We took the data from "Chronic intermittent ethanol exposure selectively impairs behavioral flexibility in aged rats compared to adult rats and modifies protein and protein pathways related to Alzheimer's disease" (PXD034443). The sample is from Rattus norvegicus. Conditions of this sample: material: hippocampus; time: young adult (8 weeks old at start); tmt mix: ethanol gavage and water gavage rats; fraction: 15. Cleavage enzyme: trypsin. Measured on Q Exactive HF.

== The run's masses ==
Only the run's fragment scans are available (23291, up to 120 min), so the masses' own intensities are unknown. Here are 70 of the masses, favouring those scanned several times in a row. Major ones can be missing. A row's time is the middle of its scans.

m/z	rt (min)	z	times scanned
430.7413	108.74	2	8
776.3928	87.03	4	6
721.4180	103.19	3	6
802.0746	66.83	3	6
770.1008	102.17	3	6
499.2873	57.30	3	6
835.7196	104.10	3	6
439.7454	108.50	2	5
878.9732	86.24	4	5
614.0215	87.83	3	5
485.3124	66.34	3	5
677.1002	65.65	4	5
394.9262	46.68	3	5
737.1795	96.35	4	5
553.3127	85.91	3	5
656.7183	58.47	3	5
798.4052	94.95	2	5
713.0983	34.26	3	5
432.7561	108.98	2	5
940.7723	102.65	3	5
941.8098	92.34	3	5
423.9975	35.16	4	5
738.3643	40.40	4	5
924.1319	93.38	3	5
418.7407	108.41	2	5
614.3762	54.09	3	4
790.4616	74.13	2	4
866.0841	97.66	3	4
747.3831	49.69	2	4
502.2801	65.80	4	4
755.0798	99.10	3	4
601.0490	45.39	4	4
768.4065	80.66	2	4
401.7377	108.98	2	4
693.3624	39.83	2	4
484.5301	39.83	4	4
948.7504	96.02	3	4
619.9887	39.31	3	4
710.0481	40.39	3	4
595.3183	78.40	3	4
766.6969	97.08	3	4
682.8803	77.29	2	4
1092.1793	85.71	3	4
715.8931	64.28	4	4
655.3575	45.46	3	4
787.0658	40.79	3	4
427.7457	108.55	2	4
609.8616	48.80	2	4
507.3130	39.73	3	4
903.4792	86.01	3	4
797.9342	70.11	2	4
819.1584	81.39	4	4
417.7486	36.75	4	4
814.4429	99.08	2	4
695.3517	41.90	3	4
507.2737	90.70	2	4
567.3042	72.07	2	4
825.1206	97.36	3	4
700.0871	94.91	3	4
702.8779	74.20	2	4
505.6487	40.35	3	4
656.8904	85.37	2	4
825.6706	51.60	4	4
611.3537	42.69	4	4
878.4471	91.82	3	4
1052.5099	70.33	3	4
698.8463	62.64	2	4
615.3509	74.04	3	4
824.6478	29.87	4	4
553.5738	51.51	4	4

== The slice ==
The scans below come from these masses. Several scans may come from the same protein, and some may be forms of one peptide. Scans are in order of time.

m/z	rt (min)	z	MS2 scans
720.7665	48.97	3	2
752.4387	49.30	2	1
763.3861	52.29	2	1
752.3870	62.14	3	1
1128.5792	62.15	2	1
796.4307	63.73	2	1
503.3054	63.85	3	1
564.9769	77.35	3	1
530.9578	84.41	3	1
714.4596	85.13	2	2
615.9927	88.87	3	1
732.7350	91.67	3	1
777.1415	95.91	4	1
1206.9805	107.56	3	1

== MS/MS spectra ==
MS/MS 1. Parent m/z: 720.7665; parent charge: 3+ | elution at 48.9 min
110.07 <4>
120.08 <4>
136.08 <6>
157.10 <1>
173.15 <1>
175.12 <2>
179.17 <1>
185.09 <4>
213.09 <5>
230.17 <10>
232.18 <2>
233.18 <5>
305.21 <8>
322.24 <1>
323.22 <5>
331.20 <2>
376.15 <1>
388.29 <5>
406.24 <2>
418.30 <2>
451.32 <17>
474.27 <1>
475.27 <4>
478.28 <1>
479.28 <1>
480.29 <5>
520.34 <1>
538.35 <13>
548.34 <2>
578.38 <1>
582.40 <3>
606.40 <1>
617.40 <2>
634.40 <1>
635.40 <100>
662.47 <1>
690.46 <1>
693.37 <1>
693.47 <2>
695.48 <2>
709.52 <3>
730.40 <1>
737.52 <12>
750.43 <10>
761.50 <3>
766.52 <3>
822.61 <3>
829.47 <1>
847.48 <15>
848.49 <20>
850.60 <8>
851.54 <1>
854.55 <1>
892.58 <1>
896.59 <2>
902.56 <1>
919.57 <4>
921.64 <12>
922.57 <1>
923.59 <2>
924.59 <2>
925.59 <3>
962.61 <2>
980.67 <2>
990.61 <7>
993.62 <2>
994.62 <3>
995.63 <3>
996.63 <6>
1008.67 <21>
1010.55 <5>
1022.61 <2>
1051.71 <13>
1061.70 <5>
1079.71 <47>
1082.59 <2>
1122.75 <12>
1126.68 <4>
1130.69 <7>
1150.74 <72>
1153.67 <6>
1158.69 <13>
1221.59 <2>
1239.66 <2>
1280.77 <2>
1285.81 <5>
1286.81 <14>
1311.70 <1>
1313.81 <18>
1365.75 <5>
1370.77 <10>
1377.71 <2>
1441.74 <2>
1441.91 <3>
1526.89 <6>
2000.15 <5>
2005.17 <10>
Top candidate: [+304.2071]-K[+304.2071]LASAAYPDPSK[+304.2071]
Assignment confidence: very high
Source protein: Tyrosine--tRNA ligase, cytoplasmic (Yars1, Q4KM49)
Explained peaks:
Y immonium 136.08
int(PS-CO) 157.10
int(PS) 185.09
int(PD) 213.09
cleaved tag 305.21
int(YPD) 376.15
y1 451.32
y2-H2O 520.34
y2 538.35
y3-H2O 617.40
y3 635.40
a1 709.52
b1 737.52
y4 750.43
a2 822.61
y5-H2O 829.47
y5 847.48
b2 850.60
b3 921.64
a4 980.67
b4 1008.67
y6 1010.55
a5 1051.71
b5-H2O 1061.70
b5 1079.71
a6 1122.75
b6 1150.74
y9 1239.66
a7 1285.81
b7 1313.81

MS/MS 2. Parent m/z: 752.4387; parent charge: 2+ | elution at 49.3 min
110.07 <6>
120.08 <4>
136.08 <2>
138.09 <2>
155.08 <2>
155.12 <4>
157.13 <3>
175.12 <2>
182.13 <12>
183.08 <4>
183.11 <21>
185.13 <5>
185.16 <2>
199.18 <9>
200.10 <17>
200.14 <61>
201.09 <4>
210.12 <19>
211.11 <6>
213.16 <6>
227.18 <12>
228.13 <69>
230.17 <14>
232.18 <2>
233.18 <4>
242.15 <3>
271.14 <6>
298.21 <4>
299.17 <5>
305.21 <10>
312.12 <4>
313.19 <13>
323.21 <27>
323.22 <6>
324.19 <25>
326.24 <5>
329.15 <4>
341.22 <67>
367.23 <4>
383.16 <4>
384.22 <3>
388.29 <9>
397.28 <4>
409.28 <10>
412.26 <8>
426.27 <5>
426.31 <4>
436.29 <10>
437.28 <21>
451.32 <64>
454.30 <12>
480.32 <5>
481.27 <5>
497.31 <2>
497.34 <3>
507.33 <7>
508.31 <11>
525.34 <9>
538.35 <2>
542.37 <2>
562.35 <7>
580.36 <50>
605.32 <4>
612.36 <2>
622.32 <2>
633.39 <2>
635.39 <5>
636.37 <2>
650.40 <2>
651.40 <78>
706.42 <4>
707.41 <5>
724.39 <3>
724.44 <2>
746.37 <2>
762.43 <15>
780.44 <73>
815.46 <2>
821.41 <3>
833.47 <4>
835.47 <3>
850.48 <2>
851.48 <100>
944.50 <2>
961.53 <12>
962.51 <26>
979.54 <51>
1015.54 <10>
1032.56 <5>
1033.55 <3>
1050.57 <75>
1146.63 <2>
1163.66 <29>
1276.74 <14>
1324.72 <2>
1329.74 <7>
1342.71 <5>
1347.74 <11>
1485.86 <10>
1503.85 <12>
Top candidate: QVLLAQAEAEK[+304.2071]
Assignment confidence: very high
Source protein: Flotillin-2 (Flot2, Q9Z2S9)
Explained peaks:
int(LA-CO) 157.13
int(AE-H2O) 183.08
int(LA) 185.13
int(VL-CO) 185.16
int(LL-CO) 199.18
int(AQ) 200.10
a2 200.14
int(AE) 201.09
b2-H2O 210.12
b2-NH3 211.11
int(VL) 213.16
int(LL) 227.18
b2 228.13
int(AQA) 271.14
int(LLA) 298.21
cleaved tag 305.21
int(LAQ) 313.19
b3-H2O 323.21
b3-NH3 324.19
int(VLL) 326.24
int(QAE) 329.15
b3 341.22
int(LAQA) 384.22
int(VLLA) 397.28
int(LLAQ) 426.27
a4 426.31
b4-H2O 436.29
b4-NH3 437.28
y1 451.32
b4 454.30
y6-H2O++ 481.27
a5 497.34
b5-H2O 507.33
b5-NH3 508.31
b5 525.34
y2-H2O 562.35
y2 580.36
y3-H2O 633.39
b6-H2O 635.39
b6-NH3 636.37
y3 651.40
b7-H2O 706.42
b7-NH3 707.41
b7 724.44
y4-H2O 762.43
y4 780.44
y5-H2O 833.47
b8-H2O 835.47
y5 851.48
y6-H2O 961.53
y6-NH3 962.51
y6 979.54
y7-H2O 1032.56
y7-NH3 1033.55
y7 1050.57
y8-NH3 1146.63
y8 1163.66
y9 1276.74

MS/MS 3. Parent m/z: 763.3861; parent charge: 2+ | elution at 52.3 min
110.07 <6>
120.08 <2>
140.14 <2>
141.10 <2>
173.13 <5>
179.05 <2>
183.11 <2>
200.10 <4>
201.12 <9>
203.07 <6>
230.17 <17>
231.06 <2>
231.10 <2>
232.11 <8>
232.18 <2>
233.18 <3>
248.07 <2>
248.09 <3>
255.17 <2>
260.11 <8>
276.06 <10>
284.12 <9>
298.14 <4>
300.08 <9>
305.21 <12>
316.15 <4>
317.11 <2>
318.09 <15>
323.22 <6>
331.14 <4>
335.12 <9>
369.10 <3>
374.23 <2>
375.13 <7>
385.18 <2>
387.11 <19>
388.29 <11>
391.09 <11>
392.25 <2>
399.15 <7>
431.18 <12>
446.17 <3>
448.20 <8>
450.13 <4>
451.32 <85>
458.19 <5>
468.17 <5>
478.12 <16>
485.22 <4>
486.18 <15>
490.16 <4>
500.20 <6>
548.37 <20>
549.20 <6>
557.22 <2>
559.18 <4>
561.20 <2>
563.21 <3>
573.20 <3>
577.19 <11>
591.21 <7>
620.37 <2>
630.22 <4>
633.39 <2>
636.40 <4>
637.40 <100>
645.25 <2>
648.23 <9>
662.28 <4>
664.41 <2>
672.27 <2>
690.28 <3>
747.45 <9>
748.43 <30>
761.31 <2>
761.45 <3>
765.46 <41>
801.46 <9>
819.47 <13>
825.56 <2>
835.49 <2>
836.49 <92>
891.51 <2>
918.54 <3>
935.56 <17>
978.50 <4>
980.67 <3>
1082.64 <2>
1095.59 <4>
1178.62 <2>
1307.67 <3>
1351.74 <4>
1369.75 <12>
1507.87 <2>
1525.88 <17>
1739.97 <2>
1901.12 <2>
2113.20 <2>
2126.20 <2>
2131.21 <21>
Top candidate: ISDDC[+57.0215]VAQWK[+304.2071]
Assignment confidence: very high
Source protein: Tyrosine--tRNA ligase, cytoplasmic (Yars1, Q4KM49)
Explained peaks:
a2 173.13
b2-H2O 183.11
int(AQ) 200.10
b2 201.12
int(SD) 203.07
int(DD) 231.06
int(C[+57.0215]V-CO) 232.11
int(DC[+57.0215]-CO) 248.07
int(C[+57.0215]V) 260.11
int(DC[+57.0215]) 276.06
b3-H2O 298.14
int(SDD-H2O) 300.08
cleaved tag 305.21
b3 316.15
int(SDD) 318.09
int(C[+57.0215]VA) 331.14
int(DC[+57.0215]V) 375.13
int(DDC[+57.0215]) 391.09
b4 431.18
int(DC[+57.0215]VA) 446.17
y1 451.32
int(SDDC[+57.0215]) 478.12
int(DDC[+57.0215]V) 490.16
a5 563.21
b5-H2O 573.20
b5 591.21
y2-NH3 620.37
y2 637.40
a6 662.28
b6-H2O 672.27
b6 690.28
y3-H2O 747.45
y3-NH3 748.43
b7 761.31
y3 765.46
y4-NH3 819.47
y4 836.49
y5-NH3 918.54
y5 935.56
y6 1095.59

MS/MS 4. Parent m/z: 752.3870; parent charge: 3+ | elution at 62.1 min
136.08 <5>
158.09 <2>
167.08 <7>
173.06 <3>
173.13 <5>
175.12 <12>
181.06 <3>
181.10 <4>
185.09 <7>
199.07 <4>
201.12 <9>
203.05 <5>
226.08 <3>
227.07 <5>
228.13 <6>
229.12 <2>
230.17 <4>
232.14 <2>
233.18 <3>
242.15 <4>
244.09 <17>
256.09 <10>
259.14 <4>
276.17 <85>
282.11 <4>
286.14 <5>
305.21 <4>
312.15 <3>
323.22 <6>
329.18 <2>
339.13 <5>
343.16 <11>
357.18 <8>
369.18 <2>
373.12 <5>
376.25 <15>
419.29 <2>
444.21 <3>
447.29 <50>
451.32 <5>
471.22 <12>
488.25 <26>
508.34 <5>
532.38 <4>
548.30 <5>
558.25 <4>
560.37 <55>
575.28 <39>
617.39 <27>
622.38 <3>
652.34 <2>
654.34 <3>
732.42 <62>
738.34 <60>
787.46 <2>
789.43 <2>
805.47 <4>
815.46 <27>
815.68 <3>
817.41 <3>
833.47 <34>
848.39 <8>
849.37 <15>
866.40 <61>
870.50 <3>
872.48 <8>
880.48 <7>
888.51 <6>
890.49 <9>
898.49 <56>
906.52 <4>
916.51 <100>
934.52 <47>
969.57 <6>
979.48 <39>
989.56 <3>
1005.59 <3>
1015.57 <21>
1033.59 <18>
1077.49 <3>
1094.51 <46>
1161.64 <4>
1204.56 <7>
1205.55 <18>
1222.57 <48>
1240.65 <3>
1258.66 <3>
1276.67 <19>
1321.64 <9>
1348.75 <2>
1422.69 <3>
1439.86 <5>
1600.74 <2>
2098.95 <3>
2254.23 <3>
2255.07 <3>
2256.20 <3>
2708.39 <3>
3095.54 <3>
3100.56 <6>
Top candidate: [+304.2071]-AAIGDTTVQDIQYSPDTR
Assignment confidence: very high
Source protein: Phenazine biosynthesis-like domain-containing protein (Pbld, Q68G31)
Explained peaks:
Y immonium 136.08
y1-NH3 158.09
int(SP-H2O) 167.08
int(GD) 173.06
int(TV-CO) 173.13
y1 175.12
int(SP) 185.09
int(TV) 201.12
int(VQ) 228.13
int(DI) 229.12
int(IQ) 242.15
int(QD) 244.09
y2-NH3 259.14
y2 276.17
int(IGD) 286.14
cleaved tag 305.21
int(TVQ) 329.18
int(VQD) 343.16
int(QDI) 357.18
b1 376.25
a2 419.29
int(TVQD) 444.21
b2 447.29
y4-NH3 471.22
y4 488.25
a3 532.38
y5-NH3 558.25
b3 560.37
y5 575.28
b4 617.39
b5 732.42
y6 738.34
a6 805.47
b6-H2O 815.46
b6 833.47
y15++ 848.39
y7-NH3 849.37
y7 866.40
a7 906.52
b7-H2O 916.51
b7 934.52
y8 979.48
a8 1005.59
b8-H2O 1015.57
b8 1033.59
y9-NH3 1077.49
y9 1094.51
b9 1161.64
y10-H2O 1204.56
y10-NH3 1205.55
y10 1222.57
b10-H2O 1258.66
b10 1276.67
y11 1321.64
y12 1422.69

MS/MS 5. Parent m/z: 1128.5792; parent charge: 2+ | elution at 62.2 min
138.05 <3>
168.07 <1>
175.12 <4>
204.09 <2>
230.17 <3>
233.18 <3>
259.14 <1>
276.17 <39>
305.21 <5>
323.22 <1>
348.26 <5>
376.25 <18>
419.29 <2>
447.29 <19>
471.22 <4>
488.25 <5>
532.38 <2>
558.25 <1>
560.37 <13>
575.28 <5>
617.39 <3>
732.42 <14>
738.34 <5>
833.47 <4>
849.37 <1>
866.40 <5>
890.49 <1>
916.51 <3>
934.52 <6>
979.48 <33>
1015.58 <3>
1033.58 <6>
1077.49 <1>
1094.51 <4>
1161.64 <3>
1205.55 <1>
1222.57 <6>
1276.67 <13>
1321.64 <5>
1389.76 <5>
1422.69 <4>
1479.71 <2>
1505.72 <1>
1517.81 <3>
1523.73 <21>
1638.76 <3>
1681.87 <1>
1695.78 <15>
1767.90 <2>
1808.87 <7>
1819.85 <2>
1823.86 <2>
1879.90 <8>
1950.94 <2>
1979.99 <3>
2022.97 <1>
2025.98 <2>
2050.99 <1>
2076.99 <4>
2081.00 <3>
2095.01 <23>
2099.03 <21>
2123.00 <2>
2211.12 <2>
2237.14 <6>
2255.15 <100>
Top candidate: [+304.2071]-AAIGDTTVQDIQYSPDTR via the M+1 peak
Assignment confidence: very high
Source protein: Phenazine biosynthesis-like domain-containing protein (Pbld, Q68G31)
Explained peaks:
y1 175.12
y2-NH3 259.14
y2 276.17
cleaved tag 305.21
a1 348.26
b1 376.25
a2 419.29
b2 447.29
y4-NH3 471.22
y4 488.25
a3 532.38
y5-NH3 558.25
b3 560.37
y5 575.28
b4 617.39
b5 732.42
y6 738.34
b6 833.47
y7-NH3 849.37
y7 866.40
b7-H2O 916.51
b7 934.52
y8 979.48
b8-H2O 1015.58
b8 1033.58
y9-NH3 1077.49
y9 1094.51
b9 1161.64
y10-NH3 1205.55
y10 1222.57
b10 1276.67
y11 1321.64
b11 1389.76
y12 1422.69
y13-H2O 1505.72
b12 1517.81
y13 1523.73
y14 1638.76
y15 1695.78
b14 1767.90
y16 1808.87
y17 1879.90
b16 1979.99
p 2255.15

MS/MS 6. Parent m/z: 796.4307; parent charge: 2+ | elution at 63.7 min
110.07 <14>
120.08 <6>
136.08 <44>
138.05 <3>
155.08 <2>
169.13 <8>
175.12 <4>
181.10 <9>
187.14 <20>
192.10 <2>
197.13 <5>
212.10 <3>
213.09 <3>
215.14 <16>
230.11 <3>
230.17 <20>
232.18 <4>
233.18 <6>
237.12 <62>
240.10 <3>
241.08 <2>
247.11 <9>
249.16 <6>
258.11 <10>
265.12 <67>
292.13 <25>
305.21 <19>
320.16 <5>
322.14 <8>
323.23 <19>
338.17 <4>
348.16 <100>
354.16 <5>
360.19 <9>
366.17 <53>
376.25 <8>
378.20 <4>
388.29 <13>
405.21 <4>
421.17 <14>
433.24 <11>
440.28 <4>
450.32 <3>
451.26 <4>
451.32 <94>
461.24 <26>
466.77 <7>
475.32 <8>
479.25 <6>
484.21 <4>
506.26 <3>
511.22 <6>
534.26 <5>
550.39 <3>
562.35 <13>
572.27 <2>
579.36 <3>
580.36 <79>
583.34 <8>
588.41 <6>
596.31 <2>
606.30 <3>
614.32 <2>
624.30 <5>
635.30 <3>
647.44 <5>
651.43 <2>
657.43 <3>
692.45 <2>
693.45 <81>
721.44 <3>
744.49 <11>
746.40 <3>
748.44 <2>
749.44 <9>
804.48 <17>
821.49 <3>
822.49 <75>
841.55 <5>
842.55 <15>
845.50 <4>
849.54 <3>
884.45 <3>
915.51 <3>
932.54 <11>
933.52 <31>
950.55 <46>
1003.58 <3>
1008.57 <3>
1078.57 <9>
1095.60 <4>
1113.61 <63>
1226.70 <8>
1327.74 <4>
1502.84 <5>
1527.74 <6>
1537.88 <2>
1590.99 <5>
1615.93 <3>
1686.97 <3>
Top candidate: TYTIYQELEK[+304.2071]
Assignment confidence: very high
Source protein: Tyrosine--tRNA ligase, cytoplasmic (Yars1, Q4KM49)
Explained peaks:
Y immonium 136.08
int(TI-CO) 187.14
int(TI-H2O) 197.13
int(TI) 215.14
int(QE-CO) 230.11
a2 237.12
int(QE-H2O) 240.10
b2-H2O 247.11
int(QE) 258.11
b2 265.12
int(YQ) 292.13
cleaved tag 305.21
a3 338.17
b3-H2O 348.16
int(YTI-H2O) 360.19
b3 366.17
int(YTI) 378.20
int(IYQ) 405.21
int(YQE) 421.17
a4 451.26
y1 451.32
b4-H2O 461.24
y5-H2O++ 466.77
b4 479.25
int(TIYQ) 506.26
int(IYQE) 534.26
y2-H2O 562.35
y2 580.36
b5-H2O 624.30
y3 693.45
y4-H2O 804.48
y4 822.49
y5-H2O 932.54
y5-NH3 933.52
y5 950.55
y6-H2O 1095.60
y6 1113.61
y7 1226.70
y8 1327.74

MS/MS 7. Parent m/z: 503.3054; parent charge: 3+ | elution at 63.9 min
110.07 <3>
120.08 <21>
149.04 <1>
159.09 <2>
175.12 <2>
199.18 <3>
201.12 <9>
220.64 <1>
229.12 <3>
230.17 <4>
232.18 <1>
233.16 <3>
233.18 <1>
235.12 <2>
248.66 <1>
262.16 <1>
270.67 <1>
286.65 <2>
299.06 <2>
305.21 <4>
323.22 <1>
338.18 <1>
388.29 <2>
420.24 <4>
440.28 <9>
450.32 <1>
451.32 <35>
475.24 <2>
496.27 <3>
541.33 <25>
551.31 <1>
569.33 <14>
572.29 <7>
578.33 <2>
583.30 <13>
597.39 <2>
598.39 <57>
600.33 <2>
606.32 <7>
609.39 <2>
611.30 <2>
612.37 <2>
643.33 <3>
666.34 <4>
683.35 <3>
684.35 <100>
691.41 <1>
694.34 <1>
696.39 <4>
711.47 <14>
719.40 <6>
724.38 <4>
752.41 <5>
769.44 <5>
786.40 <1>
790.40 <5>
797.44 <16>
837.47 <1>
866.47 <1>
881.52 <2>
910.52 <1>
Top candidate: [+304.2071]-TYDLLFK[+304.2071]
Assignment confidence: very high
Source protein: small monomeric GTPase (Rab10, M0R717)
Explained peaks:
F immonium 120.08
int(DL-CO) 201.12
int(DL) 229.12
cleaved tag 305.21
y1 451.32
a2 541.33
b2-H2O 551.31
b2 569.33
y2 598.39
b3-H2O 666.34
b3 684.35
y3 711.47
a4 769.44
b4 797.44
b5 910.52
Another precursor seems to contribute: [+304.2071]-DWLFAPHYR (3+, m/z 503.60): y1 175.12, y2 338.18, y3 475.24, y4 572.29, b2 606.32, y5 643.33, b3 719.40, y6 790.40, b4 866.47

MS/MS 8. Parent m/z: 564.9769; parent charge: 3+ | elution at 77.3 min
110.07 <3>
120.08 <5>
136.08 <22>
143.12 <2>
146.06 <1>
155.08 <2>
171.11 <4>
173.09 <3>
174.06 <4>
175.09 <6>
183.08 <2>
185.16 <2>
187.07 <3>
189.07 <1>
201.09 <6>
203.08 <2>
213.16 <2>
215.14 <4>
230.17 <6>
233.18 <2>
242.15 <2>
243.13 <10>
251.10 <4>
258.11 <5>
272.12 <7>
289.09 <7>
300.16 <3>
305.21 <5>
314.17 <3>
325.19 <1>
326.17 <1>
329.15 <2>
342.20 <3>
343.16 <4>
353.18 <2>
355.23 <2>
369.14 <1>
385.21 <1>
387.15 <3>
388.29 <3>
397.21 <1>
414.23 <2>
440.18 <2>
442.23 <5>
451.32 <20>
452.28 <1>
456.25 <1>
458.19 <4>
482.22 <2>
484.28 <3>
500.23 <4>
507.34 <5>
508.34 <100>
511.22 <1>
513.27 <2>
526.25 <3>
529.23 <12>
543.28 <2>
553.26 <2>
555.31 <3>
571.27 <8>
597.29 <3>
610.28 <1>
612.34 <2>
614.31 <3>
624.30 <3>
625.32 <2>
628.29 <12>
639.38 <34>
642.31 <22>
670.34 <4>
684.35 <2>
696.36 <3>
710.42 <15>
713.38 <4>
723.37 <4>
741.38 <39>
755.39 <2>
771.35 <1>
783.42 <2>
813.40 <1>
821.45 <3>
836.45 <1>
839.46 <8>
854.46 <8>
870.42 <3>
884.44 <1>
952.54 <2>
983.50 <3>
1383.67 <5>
Top candidate: IGEAEAAVIEAMGK[+304.2071]
Assignment confidence: very high
Source protein: Flotillin-2 (Flot2, Q9Z2S9)
Explained peaks:
a2 143.12
b2 171.11
int(EA-CO) 173.09
int(AM-CO) 175.09
int(EA-H2O) 183.08
int(VI-CO) 185.16
int(GE) 187.07
int(MG) 189.07
int(EA) 201.09
int(AM) 203.08
int(VI) 213.16
int(IE-CO) 215.14
int(AAV) 242.15
int(IE) 243.13
int(GEA) 258.11
int(AEA) 272.12
b3 300.16
cleaved tag 305.21
int(IEA) 314.17
int(AEAA) 343.16
b4-H2O 353.18
int(AAVI) 355.23
int(GEAE) 387.15
y1 451.32
b5-H2O 482.22
b5 500.23
y2 508.34
a6 543.28
b6-H2O 553.26
b6 571.27
a7 614.31
b7-H2O 624.30
y3 639.38
b7 642.31
y4 710.42
a8 713.38
b8-H2O 723.37
b8 741.38
y5-H2O 821.45
b9-H2O 836.45
y5 839.46
b9 854.46
y6 952.54
b10 983.50

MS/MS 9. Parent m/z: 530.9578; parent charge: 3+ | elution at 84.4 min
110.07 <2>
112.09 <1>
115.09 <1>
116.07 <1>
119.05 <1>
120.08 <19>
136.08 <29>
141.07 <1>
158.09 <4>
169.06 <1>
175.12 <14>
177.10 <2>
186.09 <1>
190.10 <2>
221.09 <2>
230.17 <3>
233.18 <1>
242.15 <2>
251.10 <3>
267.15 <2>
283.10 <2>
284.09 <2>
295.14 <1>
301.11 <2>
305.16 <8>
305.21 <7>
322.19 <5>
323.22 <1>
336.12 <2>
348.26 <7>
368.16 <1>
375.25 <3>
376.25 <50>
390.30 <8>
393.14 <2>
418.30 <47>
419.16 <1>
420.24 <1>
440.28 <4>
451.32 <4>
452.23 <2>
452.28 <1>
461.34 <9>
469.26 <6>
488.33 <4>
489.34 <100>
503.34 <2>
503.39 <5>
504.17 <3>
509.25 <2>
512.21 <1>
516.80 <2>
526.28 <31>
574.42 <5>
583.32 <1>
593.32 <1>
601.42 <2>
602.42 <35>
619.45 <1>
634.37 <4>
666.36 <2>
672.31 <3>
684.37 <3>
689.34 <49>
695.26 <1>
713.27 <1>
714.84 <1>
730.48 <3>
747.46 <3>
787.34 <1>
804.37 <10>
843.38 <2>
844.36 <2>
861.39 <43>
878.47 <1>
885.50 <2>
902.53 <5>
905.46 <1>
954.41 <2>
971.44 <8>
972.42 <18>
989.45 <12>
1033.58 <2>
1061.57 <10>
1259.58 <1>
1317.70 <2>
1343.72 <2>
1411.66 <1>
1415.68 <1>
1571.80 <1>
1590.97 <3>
Top candidate: [+304.2071]-ALLQGDYGFFR
Assignment confidence: very high
Source protein: Solute carrier family 12 member 9 (Slc12a9, Q66HR0)
Explained peaks:
R-NH3 immonium 112.09
F immonium 120.08
Y immonium 136.08
y1-NH3 158.09
y1 175.12
int(QG) 186.09
int(YG) 221.09
int(LQ) 242.15
int(FF-CO) 267.15
int(FF) 295.14
int(QGD) 301.11
y2-NH3 305.16
cleaved tag 305.21
y2 322.19
int(GDY) 336.12
a1 348.26
int(YGF) 368.16
b1 376.25
int(GDYG) 393.14
y3-NH3 452.23
a2 461.34
y3 469.26
b2 489.34
y4-NH3 509.25
y4 526.28
a3 574.42
b3 602.42
y5-NH3 672.31
y5 689.34
b4 730.48
y6-NH3 787.34
y6 804.37
y7-H2O 843.38
y7-NH3 844.36
y7 861.39
b6-NH3 885.50
b6 902.53
y8-H2O 971.44
y8-NH3 972.42
y8 989.45

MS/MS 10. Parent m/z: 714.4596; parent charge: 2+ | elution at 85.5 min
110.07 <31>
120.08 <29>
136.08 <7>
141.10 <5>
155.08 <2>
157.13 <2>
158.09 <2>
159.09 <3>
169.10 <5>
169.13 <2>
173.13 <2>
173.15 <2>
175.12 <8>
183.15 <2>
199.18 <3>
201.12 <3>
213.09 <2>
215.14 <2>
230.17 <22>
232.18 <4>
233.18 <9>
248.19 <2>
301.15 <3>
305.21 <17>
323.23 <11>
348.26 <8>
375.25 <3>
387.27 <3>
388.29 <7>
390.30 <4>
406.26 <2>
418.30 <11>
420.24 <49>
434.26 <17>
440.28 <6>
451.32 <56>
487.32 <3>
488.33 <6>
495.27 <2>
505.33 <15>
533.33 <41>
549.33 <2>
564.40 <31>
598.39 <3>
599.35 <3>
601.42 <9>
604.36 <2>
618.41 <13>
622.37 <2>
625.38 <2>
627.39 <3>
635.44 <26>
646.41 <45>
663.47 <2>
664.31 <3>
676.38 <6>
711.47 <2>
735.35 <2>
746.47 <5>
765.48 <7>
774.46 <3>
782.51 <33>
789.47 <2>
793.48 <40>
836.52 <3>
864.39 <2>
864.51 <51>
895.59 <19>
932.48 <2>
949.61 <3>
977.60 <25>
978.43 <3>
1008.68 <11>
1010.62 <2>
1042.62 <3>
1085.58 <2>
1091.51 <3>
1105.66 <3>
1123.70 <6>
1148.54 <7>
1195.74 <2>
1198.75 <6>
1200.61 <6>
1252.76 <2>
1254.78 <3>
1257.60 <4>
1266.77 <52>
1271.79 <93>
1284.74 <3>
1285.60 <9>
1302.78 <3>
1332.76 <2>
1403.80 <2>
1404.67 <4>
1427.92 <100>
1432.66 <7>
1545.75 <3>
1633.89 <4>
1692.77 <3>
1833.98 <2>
Top candidate: [+304.2071]-DIIFAIK[+304.2071]
Assignment confidence: high
Competing matches: [+304.2071]-DLIFALK[+304.2071] (very low)
Source protein: Pyruvate dehydrogenase E1 component subunit beta, mitochondrial (Pdhb, P49432)
Explained peaks (first sequence):
F immonium 120.08
cleaved tag 305.21
b1 420.24
y1 451.32
a2 505.33
b2 533.33
y2 564.40
a3 618.41
y3 635.44
b3 646.41
y4-NH3 765.48
y4 782.51
b4 793.48
a5 836.52
b5 864.51
y5 895.59
a6 949.61
b6 977.60
y6 1008.68
p 1427.92

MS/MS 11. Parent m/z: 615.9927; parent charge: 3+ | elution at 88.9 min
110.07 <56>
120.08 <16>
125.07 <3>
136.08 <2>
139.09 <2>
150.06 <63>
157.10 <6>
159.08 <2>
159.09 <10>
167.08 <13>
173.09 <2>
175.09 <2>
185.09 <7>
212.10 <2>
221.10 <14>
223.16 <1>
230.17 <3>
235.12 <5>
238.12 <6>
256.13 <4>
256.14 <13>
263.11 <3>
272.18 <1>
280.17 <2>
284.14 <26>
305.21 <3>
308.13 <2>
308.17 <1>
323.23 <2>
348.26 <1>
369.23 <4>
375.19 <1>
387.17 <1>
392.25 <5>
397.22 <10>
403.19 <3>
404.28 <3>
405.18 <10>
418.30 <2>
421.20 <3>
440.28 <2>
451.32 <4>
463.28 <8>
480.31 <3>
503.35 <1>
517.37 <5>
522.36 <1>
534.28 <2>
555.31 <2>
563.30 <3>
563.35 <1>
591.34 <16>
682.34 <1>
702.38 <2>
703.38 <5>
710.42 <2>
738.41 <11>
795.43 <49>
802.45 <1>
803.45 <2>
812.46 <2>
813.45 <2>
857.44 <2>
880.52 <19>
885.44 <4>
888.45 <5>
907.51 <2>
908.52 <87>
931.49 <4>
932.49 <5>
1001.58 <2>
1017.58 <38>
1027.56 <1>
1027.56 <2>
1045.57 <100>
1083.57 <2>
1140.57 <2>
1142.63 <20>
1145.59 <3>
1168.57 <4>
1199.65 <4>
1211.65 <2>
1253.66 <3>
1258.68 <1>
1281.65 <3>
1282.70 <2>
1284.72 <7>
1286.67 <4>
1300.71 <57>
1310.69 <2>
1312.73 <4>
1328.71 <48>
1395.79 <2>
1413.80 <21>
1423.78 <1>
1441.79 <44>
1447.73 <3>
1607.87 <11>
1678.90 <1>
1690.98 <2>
Top candidate: [+304.2071]-SAQFGLHPWLPSAM
Assignment confidence: very high
Source protein: NADH-ubiquinone oxidoreductase chain 5 (Mt-nd5, P11661)
Explained peaks:
H immonium 110.07
F immonium 120.08
y1 150.06
int(PS-CO) 157.10
int(SA) 159.08
W immonium 159.09
int(PS-H2O) 167.08
int(PS) 185.09
y2 221.10
int(HP) 235.12
int(PSA-H2O) 238.12
int(PSA) 256.13
int(PW-CO) 256.14
int(PW) 284.14
cleaved tag 305.21
y3 308.13
int(GLH) 308.17
y4-H2O 387.17
b1 392.25
int(PWL) 397.22
y4 405.18
int(HPW) 421.20
b2 463.28
int(LHPW) 534.28
b8-NH3++ 563.30
a3 563.35
b3 591.34
a4 710.42
b4 738.41
b5 795.43
b12++ 813.45
a6 880.52
b6 908.52
a7 1017.58
b7-H2O 1027.56
b7 1045.57
b8 1142.63
a9 1300.71
b9-H2O 1310.69
b9 1328.71
a10 1413.80
b10-H2O 1423.78
b10 1441.79
b12-H2O 1607.87
b13-H2O 1678.90

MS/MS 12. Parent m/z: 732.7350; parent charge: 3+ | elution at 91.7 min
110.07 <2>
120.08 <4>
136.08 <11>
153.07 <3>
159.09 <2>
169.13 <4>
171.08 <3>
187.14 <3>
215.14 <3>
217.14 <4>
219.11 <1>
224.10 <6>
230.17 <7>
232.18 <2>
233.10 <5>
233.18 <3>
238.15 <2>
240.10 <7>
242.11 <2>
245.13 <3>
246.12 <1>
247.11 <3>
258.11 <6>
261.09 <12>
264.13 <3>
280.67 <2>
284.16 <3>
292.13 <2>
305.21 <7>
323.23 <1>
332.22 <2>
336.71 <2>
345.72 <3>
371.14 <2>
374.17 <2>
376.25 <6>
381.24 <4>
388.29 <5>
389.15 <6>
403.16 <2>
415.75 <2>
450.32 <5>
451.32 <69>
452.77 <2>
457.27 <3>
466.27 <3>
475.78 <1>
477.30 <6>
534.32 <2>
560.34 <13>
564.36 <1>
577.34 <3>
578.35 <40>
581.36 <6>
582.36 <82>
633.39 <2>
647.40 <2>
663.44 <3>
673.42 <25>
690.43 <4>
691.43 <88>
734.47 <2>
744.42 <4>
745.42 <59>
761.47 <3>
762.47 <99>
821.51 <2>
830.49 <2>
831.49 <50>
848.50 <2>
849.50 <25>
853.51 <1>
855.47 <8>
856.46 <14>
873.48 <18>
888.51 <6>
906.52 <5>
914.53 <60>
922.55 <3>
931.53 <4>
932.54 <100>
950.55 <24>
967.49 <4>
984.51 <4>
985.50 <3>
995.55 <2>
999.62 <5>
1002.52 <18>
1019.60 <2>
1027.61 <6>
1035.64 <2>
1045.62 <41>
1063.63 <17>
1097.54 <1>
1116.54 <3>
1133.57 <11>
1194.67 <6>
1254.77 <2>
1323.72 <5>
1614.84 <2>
Top candidate: [+304.2071]-ATTLASTLMEQYMK[+304.2071]
Assignment confidence: very high
Source protein: Ras GTPase-activating protein 1 (Rasa1, P50904)
Explained peaks:
Y immonium 136.08
int(TL-CO) 187.14
int(TL) 215.14
int(LM-CO) 217.14
int(ME-CO) 233.10
int(EQ-H2O) 240.10
int(LM) 245.13
int(EQ) 258.11
int(ME) 261.09
int(QY-CO) 264.13
int(QY) 292.13
cleaved tag 305.21
int(MEQ-H2O) 371.14
int(LME) 374.17
b1 376.25
int(MEQ) 389.15
y1 451.32
b2 477.30
b3-H2O 560.34
b3 578.35
y2 582.36
a4 663.44
b4-H2O 673.42
b4 691.43
a5 734.47
y3 745.42
b5 762.47
a6 821.51
b6-H2O 831.49
b6 849.50
y4-H2O 855.47
y4-NH3 856.46
y4 873.48
a7 922.55
b7-H2O 932.54
b7 950.55
y5-H2O 984.51
y5-NH3 985.50
y5 1002.52
a8 1035.64
b8-H2O 1045.62
b8 1063.63
y6-NH3 1116.54
y6 1133.57
b9 1194.67
b10 1323.72
b12 1614.84

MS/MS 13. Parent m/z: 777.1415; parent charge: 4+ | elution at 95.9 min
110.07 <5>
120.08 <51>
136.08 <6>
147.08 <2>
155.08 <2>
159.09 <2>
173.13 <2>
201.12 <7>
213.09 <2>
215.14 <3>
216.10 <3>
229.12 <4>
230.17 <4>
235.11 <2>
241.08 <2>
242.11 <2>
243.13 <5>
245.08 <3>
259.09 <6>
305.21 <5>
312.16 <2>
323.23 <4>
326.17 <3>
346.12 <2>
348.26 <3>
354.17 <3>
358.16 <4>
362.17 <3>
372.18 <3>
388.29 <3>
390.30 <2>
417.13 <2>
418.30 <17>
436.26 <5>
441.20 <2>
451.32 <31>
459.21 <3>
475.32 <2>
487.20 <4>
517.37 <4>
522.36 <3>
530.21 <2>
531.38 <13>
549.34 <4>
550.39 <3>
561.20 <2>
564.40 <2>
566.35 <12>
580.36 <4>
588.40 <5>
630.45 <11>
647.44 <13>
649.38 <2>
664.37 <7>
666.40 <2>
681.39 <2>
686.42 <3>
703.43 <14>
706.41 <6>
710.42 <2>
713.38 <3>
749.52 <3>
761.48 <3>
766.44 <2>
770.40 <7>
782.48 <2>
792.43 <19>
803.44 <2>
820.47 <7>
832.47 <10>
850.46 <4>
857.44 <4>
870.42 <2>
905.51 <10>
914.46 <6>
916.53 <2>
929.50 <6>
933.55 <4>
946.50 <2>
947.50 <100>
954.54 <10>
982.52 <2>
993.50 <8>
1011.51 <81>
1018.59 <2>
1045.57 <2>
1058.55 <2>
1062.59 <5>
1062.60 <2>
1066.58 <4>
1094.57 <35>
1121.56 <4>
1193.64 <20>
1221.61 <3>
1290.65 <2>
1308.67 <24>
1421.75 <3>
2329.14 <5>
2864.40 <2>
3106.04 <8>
Top candidate: [+304.2071]-LLGDEDFVDLEELSSQPGSGM[+15.9949]DK[+304.2071]
Assignment confidence: very high
Source protein: Nuclear receptor coactivator 7 (Ncoa7, F1LWN1)
Explained peaks:
F immonium 120.08
int(PG) 155.08
int(LS-CO) 173.13
int(LS) 201.12
int(LE-CO) 215.14
int(SQ) 216.10
int(DL) 229.12
int(EE-H2O) 241.08
int(PGS) 242.11
int(LE) 243.13
int(DE) 245.08
int(EE) 259.09
cleaved tag 305.21
int(LEE-H2O) 354.17
int(DLE) 358.16
int(DFV) 362.17
int(LEE) 372.18
a1 390.30
int(GDED) 417.13
b1 418.30
y1 451.32
int(EELS) 459.21
int(DLEE) 487.20
b2 531.38
int(PGSGM[+15.9949]D) 561.20
y2 566.35
b3 588.40
y3-CH4SO 649.38
b4 703.43
y4-CH4SO 706.41
y3 713.38
y4 770.40
b5 832.47
y6-CH4SO 850.46
y5 857.44
y6 914.46
b6-H2O 929.50
b6 947.50
y7-H2O 993.50
y7 1011.51
a7 1066.58
b7 1094.57
y8-H2O 1121.56
b8 1193.64
b9-H2O 1290.65
b9 1308.67
b10 1421.75

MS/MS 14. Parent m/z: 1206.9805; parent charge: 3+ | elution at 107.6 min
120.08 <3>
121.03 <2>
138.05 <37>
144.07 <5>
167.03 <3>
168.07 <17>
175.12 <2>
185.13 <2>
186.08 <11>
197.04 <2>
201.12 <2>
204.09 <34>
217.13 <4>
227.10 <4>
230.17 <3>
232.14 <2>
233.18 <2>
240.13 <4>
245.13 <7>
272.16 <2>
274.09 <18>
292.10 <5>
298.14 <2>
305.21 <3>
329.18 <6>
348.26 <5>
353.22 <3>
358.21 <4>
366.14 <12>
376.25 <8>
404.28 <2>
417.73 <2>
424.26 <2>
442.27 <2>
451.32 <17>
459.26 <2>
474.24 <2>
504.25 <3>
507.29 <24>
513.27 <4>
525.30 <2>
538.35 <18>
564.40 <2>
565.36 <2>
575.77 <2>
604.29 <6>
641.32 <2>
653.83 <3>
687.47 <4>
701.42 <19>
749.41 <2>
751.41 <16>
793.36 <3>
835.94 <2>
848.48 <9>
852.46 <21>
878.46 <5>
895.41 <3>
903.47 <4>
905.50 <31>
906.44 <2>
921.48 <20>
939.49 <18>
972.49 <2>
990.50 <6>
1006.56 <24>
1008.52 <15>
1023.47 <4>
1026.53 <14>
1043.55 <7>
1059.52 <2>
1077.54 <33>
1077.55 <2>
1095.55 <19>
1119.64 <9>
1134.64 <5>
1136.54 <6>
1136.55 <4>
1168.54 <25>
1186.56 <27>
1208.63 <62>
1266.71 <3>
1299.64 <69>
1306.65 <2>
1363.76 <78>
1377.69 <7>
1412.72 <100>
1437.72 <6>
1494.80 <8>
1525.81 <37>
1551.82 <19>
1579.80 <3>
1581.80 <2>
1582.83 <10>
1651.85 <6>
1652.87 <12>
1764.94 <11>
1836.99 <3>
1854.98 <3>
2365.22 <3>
Top candidate: [+304.2071]-AMPFTSSC[+57.0215]LIIGSLALTGMPFLTGFYSK[+304.2071]
Assignment confidence: very high
Source protein: NADH-ubiquinone oxidoreductase chain 5 (Mt-nd5, P11661)
Explained peaks:
F immonium 120.08
int(LA) 185.13
int(SL) 201.12
int(PF-CO) 217.13
int(PF) 245.13
int(SLA) 272.16
cleaved tag 305.21
int(GSLA) 329.18
a1 348.26
int(PFL) 358.21
b1 376.25
y1 451.32
int(PFLT) 459.26
int(SC[+57.0215]LI) 474.24
b2 507.29
y2 538.35
y3 701.42
b4 751.41
y4 848.48
b5 852.46
y5 905.50
b6-H2O 921.48
b6 939.49
y6 1006.56
b7-H2O 1008.52
b7 1026.53
y7 1119.64
b8-H2O 1168.54
b8 1186.56
y8 1266.71
b9 1299.64
y9 1363.76
b10 1412.72
y10 1494.80
b11 1525.81
y11 1551.82
b12 1582.83
b13-H2O 1651.85
y12 1652.87
b14-H2O 1764.94
y14 1836.99

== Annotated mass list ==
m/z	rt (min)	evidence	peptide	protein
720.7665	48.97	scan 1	[+304.2071]-K[+304.2071]LASAAYPDPSK[+304.2071]	Yars1
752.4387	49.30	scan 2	QVLLAQAEAEK[+304.2071]	Flot2
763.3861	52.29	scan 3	ISDDC[+57.0215]VAQWK[+304.2071]	Yars1
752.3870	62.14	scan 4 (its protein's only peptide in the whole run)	[+304.2071]-AAIGDTTVQDIQYSPDTR	Pbld (rests on one peptide)
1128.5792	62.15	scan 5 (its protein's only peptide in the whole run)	[+304.2071]-AAIGDTTVQDIQYSPDTR via the M+1 peak	Pbld (rests on one peptide)
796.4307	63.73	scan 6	TYTIYQELEK[+304.2071]	Yars1
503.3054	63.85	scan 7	[+304.2071]-TYDLLFK[+304.2071]	Rab10
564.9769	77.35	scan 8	IGEAEAAVIEAMGK[+304.2071]	Flot2
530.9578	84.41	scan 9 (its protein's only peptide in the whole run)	[+304.2071]-ALLQGDYGFFR	Slc12a9 (rests on one peptide)
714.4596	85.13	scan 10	[+304.2071]-DIIFAIK[+304.2071]	Pdhb
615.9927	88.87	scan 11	[+304.2071]-SAQFGLHPWLPSAM	Mt-nd5
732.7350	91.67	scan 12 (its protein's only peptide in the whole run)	[+304.2071]-ATTLASTLMEQYMK[+304.2071]	Rasa1 (rests on one peptide)
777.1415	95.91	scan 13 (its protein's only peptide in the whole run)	[+304.2071]-LLGDEDFVDLEELSSQPGSGM[+15.9949]DK[+304.2071]	Ncoa7 (rests on one peptide)
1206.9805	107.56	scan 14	[+304.2071]-AMPFTSSC[+57.0215]LIIGSLALTGMPFLTGFYSK[+304.2071]	Mt-nd5

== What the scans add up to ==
- Scans 1, 3 and 6: 3 peptides of Tyrosine--tRNA ligase, cytoplasmic (Yars1, Q4KM49). These scans cover residues 288-297, 335-346 and 497-506 of its 528 residues.
- Scans 2 and 8: 2 peptides of Flotillin-2 (Flot2, Q9Z2S9). These scans cover residues 308-318 and 322-335 of its 428 residues.
- Scans 11 and 14: 2 peptides of NADH-ubiquinone oxidoreductase chain 5 (Mt-nd5, P11661). These scans cover residues 223-236 and 364-391 of its 609 residues.